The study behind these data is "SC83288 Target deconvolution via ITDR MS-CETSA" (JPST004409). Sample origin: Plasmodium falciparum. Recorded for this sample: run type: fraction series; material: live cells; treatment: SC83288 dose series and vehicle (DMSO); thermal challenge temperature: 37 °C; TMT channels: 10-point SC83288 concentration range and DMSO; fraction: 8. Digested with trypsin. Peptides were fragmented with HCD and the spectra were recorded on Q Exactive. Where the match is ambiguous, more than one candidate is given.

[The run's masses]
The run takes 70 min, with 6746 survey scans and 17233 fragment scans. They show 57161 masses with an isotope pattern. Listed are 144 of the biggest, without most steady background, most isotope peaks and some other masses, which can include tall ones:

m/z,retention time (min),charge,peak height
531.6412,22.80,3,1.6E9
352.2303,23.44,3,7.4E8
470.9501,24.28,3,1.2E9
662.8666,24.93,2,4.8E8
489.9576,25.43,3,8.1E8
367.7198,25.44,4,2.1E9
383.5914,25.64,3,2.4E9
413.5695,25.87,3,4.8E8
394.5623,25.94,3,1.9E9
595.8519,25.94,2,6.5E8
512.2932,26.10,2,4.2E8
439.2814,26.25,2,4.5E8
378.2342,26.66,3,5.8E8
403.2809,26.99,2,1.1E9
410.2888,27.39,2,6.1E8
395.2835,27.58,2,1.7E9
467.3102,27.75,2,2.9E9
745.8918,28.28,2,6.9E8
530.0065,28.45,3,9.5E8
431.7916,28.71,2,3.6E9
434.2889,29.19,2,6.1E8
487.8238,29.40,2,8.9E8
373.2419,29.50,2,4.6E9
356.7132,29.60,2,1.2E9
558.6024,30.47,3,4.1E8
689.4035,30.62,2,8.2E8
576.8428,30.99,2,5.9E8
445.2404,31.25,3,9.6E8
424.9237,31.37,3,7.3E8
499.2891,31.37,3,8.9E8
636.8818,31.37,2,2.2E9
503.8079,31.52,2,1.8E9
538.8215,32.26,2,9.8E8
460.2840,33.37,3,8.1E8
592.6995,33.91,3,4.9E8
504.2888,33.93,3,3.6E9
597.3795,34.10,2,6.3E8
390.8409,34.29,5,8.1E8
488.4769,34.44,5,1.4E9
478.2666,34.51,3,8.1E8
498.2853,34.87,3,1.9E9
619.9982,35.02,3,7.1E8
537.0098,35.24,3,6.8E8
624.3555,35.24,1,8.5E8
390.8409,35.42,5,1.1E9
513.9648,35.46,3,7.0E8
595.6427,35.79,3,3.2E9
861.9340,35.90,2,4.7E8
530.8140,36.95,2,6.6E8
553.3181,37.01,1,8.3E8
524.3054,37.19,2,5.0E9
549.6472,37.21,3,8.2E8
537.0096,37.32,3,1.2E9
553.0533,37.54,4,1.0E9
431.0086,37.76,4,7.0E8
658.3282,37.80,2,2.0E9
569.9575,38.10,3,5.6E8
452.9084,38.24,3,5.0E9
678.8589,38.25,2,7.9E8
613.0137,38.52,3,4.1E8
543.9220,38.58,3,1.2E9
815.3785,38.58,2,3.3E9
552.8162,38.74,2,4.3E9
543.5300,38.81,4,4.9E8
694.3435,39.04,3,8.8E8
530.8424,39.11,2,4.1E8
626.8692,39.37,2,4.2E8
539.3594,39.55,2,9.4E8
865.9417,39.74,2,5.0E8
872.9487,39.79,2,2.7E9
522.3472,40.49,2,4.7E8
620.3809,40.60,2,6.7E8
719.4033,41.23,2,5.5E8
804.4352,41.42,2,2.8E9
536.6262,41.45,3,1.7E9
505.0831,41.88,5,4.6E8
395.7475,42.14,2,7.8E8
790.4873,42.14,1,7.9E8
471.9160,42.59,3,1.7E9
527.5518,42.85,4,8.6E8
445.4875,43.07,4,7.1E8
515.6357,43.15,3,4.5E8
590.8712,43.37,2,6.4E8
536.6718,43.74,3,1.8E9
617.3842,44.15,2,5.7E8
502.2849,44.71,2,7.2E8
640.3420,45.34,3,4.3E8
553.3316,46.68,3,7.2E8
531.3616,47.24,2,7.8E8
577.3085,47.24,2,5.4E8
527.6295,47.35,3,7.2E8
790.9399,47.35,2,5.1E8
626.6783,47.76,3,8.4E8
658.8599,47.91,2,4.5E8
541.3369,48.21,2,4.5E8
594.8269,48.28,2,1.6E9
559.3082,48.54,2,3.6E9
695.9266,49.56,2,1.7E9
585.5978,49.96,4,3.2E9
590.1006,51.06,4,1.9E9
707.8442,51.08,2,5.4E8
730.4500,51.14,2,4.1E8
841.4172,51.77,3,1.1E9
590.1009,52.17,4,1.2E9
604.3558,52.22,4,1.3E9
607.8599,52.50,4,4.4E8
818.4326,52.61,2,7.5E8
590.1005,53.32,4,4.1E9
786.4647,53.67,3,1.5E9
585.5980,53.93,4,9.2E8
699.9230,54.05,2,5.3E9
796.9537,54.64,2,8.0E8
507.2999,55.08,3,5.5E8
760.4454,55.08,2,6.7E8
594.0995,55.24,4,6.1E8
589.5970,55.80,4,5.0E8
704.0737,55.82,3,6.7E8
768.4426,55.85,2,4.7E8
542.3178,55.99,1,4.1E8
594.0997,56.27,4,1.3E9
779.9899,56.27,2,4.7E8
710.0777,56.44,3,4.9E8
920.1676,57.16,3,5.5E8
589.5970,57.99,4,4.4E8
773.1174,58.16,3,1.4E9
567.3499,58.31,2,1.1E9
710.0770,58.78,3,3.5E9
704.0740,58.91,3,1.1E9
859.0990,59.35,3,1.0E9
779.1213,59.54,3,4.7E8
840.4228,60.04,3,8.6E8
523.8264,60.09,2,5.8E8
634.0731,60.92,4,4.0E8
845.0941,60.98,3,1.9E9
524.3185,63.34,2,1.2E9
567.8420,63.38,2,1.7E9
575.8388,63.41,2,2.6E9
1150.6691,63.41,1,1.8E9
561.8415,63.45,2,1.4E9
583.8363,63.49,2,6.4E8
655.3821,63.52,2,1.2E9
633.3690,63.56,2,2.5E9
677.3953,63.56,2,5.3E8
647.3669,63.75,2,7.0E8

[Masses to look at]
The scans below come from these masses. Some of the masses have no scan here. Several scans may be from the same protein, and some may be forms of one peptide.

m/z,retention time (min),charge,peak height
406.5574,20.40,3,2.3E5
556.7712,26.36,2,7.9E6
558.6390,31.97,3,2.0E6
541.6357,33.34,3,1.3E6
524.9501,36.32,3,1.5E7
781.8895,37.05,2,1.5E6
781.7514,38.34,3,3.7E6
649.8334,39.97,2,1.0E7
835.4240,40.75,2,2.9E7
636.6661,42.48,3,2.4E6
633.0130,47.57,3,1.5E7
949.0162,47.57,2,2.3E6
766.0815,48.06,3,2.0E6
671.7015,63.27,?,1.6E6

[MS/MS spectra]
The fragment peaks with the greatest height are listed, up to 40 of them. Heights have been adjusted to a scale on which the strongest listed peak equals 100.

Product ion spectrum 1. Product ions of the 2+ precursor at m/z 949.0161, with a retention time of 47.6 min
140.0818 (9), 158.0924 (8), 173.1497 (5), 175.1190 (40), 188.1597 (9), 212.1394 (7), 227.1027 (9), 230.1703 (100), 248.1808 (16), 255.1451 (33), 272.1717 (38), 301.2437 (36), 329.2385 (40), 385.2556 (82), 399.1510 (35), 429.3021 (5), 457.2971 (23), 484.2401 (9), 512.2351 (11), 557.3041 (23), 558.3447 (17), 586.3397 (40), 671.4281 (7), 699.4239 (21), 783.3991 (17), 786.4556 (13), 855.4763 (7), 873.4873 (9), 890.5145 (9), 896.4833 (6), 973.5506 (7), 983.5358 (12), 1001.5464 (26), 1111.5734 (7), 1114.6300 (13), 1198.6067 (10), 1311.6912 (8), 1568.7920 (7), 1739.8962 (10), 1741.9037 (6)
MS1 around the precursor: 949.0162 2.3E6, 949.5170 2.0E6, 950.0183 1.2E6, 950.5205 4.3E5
Sequence: (tmt)-VQELSSQLPEGDIPR (0.99)
Peak identities: 175.1190 y1, 272.1717 y2, 385.2556 y3, 557.3041 y5, 783.3991 y7, 896.4833 y8, 1111.5734 y10, 1198.6067 y11, 1311.6912 y12, 1568.7920 y14, 329.2385 b1, 457.2971 b2, 586.3397 b3, 699.4239 b4, 786.4556 b5, 873.4873 b6, 1001.5464 b7, 1114.6300 b8, 158.0924 y1-NH3, 255.1451 y2-NH3, 855.4763 b6-H2O, 983.5358 b7-H2O, 301.2437 a1, 429.3021 a2, 558.3447 a3, 671.4281 a4, 973.5506 a7, 227.1027 PE internal, 399.1510 PEGD internal, 512.2351 PEGDI internal, 230.1703 whole tag

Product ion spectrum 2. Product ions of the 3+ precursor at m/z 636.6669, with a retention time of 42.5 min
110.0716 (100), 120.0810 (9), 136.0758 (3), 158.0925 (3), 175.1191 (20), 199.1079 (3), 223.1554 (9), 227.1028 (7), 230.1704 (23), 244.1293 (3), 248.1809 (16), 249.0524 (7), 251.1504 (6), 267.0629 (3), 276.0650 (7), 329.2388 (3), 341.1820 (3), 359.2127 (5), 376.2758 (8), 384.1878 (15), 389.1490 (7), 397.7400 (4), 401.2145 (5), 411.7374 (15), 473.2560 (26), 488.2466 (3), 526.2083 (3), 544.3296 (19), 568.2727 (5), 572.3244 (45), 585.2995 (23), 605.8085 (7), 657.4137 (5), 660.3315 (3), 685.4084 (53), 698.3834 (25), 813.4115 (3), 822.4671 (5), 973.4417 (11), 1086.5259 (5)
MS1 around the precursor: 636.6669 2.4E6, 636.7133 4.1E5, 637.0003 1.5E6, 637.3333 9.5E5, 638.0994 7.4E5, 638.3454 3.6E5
Sequence: (tmt)-ENVLHIC(cam)DIPSPER (0.99)
Peak identities: 175.1191 y1, 401.2145 y3, 488.2466 y4, 585.2995 y5, 698.3834 y6, 813.4115 y7, 973.4417 y8, 1086.5259 y9, 359.2127 b1, 473.2560 b2, 572.3244 b3, 685.4084 b4, 822.4671 b5, 411.7374 b5++, 605.8085 b8++, 158.0925 y1-NH3, 384.1878 y3-NH3, 568.2727 y5-NH3, 341.1820 y6-NH3++, 544.3296 a3, 657.4137 a4, 199.1079 PE-CO internal, 223.1554 LH-CO internal, 227.1028 PE internal, 251.1504 LH internal, 276.0650 C(cam)D internal, 389.1490 IC(cam)D internal, 526.2083 HIC(cam)D internal, 110.0716 imm H, 230.1704 whole tag

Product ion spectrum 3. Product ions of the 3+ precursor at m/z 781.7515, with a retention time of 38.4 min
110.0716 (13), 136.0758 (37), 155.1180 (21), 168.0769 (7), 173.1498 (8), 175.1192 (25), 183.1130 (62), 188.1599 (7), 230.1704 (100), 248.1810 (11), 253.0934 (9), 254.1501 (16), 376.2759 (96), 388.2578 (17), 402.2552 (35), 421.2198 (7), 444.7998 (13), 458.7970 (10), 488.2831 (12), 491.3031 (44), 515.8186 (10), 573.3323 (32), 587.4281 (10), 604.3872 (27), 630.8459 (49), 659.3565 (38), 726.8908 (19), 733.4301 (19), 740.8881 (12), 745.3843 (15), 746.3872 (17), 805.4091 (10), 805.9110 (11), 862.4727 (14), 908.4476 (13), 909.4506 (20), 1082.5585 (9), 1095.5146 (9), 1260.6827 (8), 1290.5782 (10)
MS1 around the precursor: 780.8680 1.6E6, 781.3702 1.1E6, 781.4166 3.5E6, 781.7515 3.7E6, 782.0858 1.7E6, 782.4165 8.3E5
Sequence: (tmt)-K(tmt)SELNDDGYEEIDK(tmt) at M+1 (0.99)
Peak identities: 376.2759 y1, 491.3031 y2, 604.3872 y3, 733.4301 y4, 862.4727 y5, 1082.5585 y7, 587.4281 b1, 402.2552 b3++, 458.7970 b4++, 515.8186 b5++, 573.3323 b6++, 1260.6827 b7, 630.8459 b7++, 659.3565 b8++, 740.8881 b9++, 805.4091 b10++, 136.0758 imm Y, 230.1704 whole tag, 805.9110 b10++ isotope

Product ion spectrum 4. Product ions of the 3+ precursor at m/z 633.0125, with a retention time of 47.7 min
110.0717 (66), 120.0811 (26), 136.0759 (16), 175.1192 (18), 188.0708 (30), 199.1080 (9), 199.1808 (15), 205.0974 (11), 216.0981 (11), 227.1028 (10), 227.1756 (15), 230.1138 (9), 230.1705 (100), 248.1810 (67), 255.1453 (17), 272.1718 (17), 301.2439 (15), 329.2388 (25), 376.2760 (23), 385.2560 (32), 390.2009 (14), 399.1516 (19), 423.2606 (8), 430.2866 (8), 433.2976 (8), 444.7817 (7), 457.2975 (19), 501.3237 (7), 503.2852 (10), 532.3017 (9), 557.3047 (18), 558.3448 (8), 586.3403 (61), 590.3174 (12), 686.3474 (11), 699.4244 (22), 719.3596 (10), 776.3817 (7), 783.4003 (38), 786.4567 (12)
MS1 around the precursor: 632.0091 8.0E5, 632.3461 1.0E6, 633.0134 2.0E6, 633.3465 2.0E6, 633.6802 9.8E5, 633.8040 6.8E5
The same neutral mass as scan 1, in a different charge state and at about the same time. Shared peaks include that scan's b3, b4, b5, y1, y2, y3, y5 and y7.
Sequence: (tmt)-VQELSSQLPEGDIPR (0.99)
Peak identities: 175.1192 y1, 272.1718 y2, 385.2560 y3, 557.3047 y5, 686.3474 y6, 783.4003 y7, 329.2388 b1, 457.2975 b2, 586.3403 b3, 699.4244 b4, 786.4567 b5, 255.1453 y2-NH3, 776.3817 y14-NH3++, 301.2439 a1, 558.3448 a3, 399.1516 PEGD internal, 230.1705 whole tag

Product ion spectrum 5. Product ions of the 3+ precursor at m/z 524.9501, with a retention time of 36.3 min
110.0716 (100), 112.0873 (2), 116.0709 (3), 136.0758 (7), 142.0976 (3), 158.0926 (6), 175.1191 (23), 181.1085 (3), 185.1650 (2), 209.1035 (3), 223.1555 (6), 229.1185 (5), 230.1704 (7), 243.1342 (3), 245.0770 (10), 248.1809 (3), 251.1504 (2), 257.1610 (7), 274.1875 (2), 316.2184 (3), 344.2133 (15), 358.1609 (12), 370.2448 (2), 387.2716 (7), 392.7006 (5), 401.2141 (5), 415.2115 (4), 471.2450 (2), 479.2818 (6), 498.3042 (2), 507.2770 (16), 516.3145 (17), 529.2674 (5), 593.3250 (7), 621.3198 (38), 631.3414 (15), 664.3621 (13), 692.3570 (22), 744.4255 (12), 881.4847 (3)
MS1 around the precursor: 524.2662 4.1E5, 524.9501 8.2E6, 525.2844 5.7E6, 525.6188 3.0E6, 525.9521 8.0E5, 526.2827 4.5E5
Sequence: (tmt)-NYNAHIDELVR (0.99)
Peak identities: 175.1191 y1, 274.1875 y2, 387.2716 y3, 516.3145 y4, 631.3414 y5, 744.4255 y6, 881.4847 y7, 344.2133 b1, 507.2770 b2, 621.3198 b3, 692.3570 b4, 415.2115 b5++, 529.2674 b7++, 158.0926 y1-NH3, 257.1610 y2-NH3, 370.2448 y3-NH3, 498.3042 y4-H2O, 316.2184 a1, 479.2818 a2, 593.3250 a3, 664.3621 a4, 181.1085 AH-CO internal, 209.1035 AH internal, 223.1555 HI-CO internal, 229.1185 ID internal, 243.1342 EL internal, 245.0770 DE internal, 251.1504 HI internal, 358.1609 IDE internal, 471.2450 IDEL internal, 110.0716 imm H, 112.0873 imm R-NH3, 136.0758 imm Y, 230.1704 whole tag

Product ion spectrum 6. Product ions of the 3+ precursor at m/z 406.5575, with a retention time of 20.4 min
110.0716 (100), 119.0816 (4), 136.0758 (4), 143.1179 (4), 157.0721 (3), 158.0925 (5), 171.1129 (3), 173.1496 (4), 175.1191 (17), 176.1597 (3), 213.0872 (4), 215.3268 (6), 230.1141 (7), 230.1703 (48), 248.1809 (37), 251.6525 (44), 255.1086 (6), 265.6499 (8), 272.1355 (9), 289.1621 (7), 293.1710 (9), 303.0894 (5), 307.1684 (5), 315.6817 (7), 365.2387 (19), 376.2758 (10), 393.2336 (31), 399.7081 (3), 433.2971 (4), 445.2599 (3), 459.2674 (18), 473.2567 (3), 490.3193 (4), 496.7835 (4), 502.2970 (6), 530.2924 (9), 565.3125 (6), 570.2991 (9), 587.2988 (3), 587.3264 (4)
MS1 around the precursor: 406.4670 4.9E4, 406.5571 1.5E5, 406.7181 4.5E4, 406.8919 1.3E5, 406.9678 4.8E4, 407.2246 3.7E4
Sequence: (tmt)-YHTQGINR (0.90)
Peak identities: 175.1191 y1, 289.1621 y2, 459.2674 y4, 587.3264 y5, 393.2336 b1, 530.2924 b2, 265.6499 b2++, 158.0925 y1-NH3, 272.1355 y2-NH3, 570.2991 y5-NH3, 307.1684 b3-H2O++, 399.7081 b5-H2O++, 365.2387 a1, 502.2970 a2, 143.1179 GI-CO internal, 171.1129 GI internal, 230.1141 TQ internal, 110.0716 imm H, 136.0758 imm Y, 230.1703 whole tag

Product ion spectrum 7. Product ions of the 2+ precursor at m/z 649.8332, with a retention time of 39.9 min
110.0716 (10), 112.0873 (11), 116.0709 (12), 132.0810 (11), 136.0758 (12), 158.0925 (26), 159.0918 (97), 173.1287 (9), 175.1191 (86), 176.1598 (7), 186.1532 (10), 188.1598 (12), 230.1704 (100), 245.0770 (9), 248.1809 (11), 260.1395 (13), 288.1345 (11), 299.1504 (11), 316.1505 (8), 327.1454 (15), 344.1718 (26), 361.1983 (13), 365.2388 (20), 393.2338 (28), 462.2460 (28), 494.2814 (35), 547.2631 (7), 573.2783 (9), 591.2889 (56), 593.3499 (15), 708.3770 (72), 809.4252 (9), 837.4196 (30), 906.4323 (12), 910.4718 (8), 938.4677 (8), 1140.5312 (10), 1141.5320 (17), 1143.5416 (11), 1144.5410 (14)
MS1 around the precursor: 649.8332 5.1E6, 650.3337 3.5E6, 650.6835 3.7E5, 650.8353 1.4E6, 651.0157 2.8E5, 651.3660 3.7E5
Sequence: (tmt)-YTVDETWR (0.99)
Peak identities: 175.1191 y1, 361.1983 y2, 462.2460 y3, 591.2889 y4, 906.4323 y7, 393.2338 b1, 494.2814 b2, 593.3499 b3, 708.3770 b4, 837.4196 b5, 938.4677 b6, 158.0925 y1-NH3, 344.1718 y2-NH3, 573.2783 y4-H2O, 365.2388 a1, 809.4252 a5, 910.4718 a6, 245.0770 DE internal, 260.1395 TW-CO internal, 288.1345 TW internal, 316.1505 TVD internal, 112.0873 imm R-NH3, 136.0758 imm Y, 159.0918 imm W, 230.1704 whole tag

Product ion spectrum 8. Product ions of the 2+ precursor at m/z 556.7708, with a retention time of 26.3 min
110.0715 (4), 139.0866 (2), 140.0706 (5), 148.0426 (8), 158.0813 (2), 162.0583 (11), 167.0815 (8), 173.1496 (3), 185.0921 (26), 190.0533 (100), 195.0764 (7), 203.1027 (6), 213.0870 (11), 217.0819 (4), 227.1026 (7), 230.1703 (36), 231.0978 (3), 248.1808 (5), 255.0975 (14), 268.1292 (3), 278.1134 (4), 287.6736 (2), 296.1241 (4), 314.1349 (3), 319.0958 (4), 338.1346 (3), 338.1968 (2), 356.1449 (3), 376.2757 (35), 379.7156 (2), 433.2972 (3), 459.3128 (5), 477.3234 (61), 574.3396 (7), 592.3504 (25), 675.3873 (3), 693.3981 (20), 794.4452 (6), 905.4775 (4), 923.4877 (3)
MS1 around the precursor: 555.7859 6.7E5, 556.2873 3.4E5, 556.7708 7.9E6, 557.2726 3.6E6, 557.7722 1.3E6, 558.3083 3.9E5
Sequence: (ac)-M(ox)ETTDTK(tmt) (0.99)
Peak identities: 376.2757 y1, 477.3234 y2, 592.3504 y3, 693.3981 y4, 794.4452 y5, 923.4877 y6, 190.0533 b1, 319.0958 b2, 459.3128 y2-H2O, 574.3396 y3-H2O, 675.3873 y4-H2O, 338.1968 y4-H2O++, 905.4775 y6-H2O, 255.0975 b2-CH4SO, 356.1449 b3-CH4SO, 162.0583 a1, 185.0921 TT-H2O internal, 203.1027 TT internal, 213.0870 ET-H2O internal, 217.0819 TD internal, 231.0978 ET internal, 230.1703 whole tag

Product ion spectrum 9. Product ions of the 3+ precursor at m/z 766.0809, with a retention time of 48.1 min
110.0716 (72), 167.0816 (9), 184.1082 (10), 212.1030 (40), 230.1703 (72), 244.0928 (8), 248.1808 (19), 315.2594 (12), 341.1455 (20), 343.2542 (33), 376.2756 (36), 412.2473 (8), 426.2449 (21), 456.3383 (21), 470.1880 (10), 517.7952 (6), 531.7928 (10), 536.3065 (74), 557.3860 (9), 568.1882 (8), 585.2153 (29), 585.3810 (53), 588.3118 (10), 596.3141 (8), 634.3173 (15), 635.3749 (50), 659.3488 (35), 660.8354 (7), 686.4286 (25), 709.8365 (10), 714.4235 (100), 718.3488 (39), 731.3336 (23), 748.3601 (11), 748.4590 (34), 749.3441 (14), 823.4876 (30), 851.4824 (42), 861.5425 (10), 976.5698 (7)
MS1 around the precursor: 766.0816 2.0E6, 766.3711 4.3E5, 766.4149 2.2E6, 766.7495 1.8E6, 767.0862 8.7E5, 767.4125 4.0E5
Sequence: (tmt)-LLEEHPNEEDILVC(cam)K(tmt) (0.99)
Peak identities: 376.2756 y1, 536.3065 y2, 635.3749 y3, 748.4590 y4, 861.5425 y5, 976.5698 y6, 343.2542 b1, 456.3383 b2, 585.3810 b3, 714.4235 b4, 851.4824 b5, 426.2449 b5++, 531.7928 b7++, 596.3141 b8++, 660.8354 b9++, 718.3488 b10++, 709.8365 b10-NH3++, 315.2594 a1, 557.3860 a3, 686.4286 a4, 823.4876 a5, 184.1082 PN-CO internal, 212.1030 PN internal, 244.0928 NE internal, 341.1455 PNE internal, 470.1880 PNEE internal, 585.2153 PNEED internal, 110.0716 imm H, 230.1703 whole tag

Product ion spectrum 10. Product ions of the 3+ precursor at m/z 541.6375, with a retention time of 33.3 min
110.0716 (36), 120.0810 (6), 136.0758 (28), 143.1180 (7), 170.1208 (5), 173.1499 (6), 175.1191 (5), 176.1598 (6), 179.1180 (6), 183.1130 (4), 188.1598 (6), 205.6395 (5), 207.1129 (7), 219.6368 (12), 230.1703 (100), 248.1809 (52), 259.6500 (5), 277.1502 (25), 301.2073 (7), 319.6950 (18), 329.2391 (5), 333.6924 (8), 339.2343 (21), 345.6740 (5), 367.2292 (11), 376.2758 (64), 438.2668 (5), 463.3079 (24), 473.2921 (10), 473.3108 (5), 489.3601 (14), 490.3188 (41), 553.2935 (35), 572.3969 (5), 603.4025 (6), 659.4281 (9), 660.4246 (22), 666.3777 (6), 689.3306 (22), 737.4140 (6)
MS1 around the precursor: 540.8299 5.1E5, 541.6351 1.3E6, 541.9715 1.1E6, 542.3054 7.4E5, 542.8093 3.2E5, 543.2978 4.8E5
Sequence: (tmt)-AHDIAYSM(ox)IK(tmt) (0.99)
Peak identities: 376.2758 y1, 489.3601 y2, 301.2073 b1, 438.2668 b2, 219.6368 b2++, 553.2935 b3, 277.1502 b3++, 666.3777 b4, 333.6924 b4++, 737.4140 b5, 572.3969 y3-CH4SO, 659.4281 y4-CH4SO, 110.0716 imm H, 136.0758 imm Y, 230.1703 whole tag

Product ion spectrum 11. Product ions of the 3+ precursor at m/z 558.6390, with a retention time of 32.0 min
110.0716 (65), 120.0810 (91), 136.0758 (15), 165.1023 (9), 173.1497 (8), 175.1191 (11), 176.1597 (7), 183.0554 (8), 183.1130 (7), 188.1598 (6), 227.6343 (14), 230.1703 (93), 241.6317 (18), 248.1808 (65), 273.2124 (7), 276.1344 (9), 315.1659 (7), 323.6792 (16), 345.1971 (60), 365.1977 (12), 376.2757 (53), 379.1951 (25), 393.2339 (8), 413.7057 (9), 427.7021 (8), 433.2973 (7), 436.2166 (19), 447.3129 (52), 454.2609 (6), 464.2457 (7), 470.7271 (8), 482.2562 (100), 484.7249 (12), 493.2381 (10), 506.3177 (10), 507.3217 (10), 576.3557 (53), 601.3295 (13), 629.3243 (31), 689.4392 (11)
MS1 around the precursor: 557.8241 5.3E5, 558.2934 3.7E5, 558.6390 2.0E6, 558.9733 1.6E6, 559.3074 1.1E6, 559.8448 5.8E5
Sequence: (tmt)-DHFQNNIEAK(tmt) (0.99)
Peak identities: 376.2757 y1, 447.3129 y2, 576.3557 y3, 689.4392 y4, 345.1971 b1, 482.2562 b2, 241.6317 b2++, 629.3243 b3, 315.1659 b3++, 379.1951 b4++, 436.2166 b5++, 493.2381 b6++, 464.2457 b2-H2O, 427.7021 b5-NH3++, 484.7249 b6-NH3++, 454.2609 a2, 601.3295 a3, 276.1344 FQ internal, 110.0716 imm H, 120.0810 imm F, 230.1703 whole tag

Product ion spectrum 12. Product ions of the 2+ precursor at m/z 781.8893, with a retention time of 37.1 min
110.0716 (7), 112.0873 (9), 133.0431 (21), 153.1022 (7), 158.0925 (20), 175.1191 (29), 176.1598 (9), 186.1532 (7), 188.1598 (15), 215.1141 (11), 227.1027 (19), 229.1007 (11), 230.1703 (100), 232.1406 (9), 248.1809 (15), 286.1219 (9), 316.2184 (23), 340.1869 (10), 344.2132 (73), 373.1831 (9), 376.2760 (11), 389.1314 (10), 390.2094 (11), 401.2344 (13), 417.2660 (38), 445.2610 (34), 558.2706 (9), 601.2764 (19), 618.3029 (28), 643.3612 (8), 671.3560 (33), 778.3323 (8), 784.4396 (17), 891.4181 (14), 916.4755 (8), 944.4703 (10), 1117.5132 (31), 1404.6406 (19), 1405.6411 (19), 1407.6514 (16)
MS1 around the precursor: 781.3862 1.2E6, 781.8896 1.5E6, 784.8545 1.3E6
Sequence: no peptide assigned

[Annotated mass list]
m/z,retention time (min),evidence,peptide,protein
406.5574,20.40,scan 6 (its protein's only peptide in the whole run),(tmt)-YHTQGINR,"Chromatin assembly factor 1 subunit B, putative (Q8IE52) (rests on one peptide)"
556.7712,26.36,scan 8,(ac)-M(ox)ETTDTK(tmt),tyrosine--tRNA ligase (Q8IAR7)
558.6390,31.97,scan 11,(tmt)-DHFQNNIEAK(tmt),tyrosine--tRNA ligase (Q8IAR7)
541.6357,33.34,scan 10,(tmt)-AHDIAYSM(ox)IK(tmt),rfc4
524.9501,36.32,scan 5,(tmt)-NYNAHIDELVR,DNA helicase (Q8IC16)
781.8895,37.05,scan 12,unknown,-
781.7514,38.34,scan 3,(tmt)-K(tmt)SELNDDGYEEIDK(tmt) at M+1,DNA helicase (Q8IC16)
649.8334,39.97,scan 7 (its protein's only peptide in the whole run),(tmt)-YTVDETWR,Plasmodium RESA N-terminal domain-containing protein (Q8IK19) (rests on one peptide)
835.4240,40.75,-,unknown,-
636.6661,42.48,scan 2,(tmt)-ENVLHIC(cam)DIPSPER,rfc4
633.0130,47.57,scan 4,(tmt)-VQELSSQLPEGDIPR,DNA helicase (Q8IC16)
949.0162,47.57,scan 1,(tmt)-VQELSSQLPEGDIPR,DNA helicase (Q8IC16)
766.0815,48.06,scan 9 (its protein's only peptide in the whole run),(tmt)-LLEEHPNEEDILVC(cam)K(tmt),"Protein phosphatase PPM8, putative (Q8II13) (rests on one peptide)"
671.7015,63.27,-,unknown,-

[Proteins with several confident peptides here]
- Scans 1, 3, 4 and 5: 3 peptides of DNA helicase (PF3D7_0705400, Q8IC16). These scans cover residues 25-35, 296-310 and 614-627 of its 821 residues.
- Scans 2 and 10: 2 peptides of Replication factor C subunit 4 (rfc4, Q8WSL8). These scans cover residues 229-242 and 258-267 of its 336 residues.
- Scans 8 and 11: 2 peptides of tyrosine--tRNA ligase (PF3D7_0807900, Q8IAR7). These scans cover residues 1-7 and 351-360 of its 373 residues.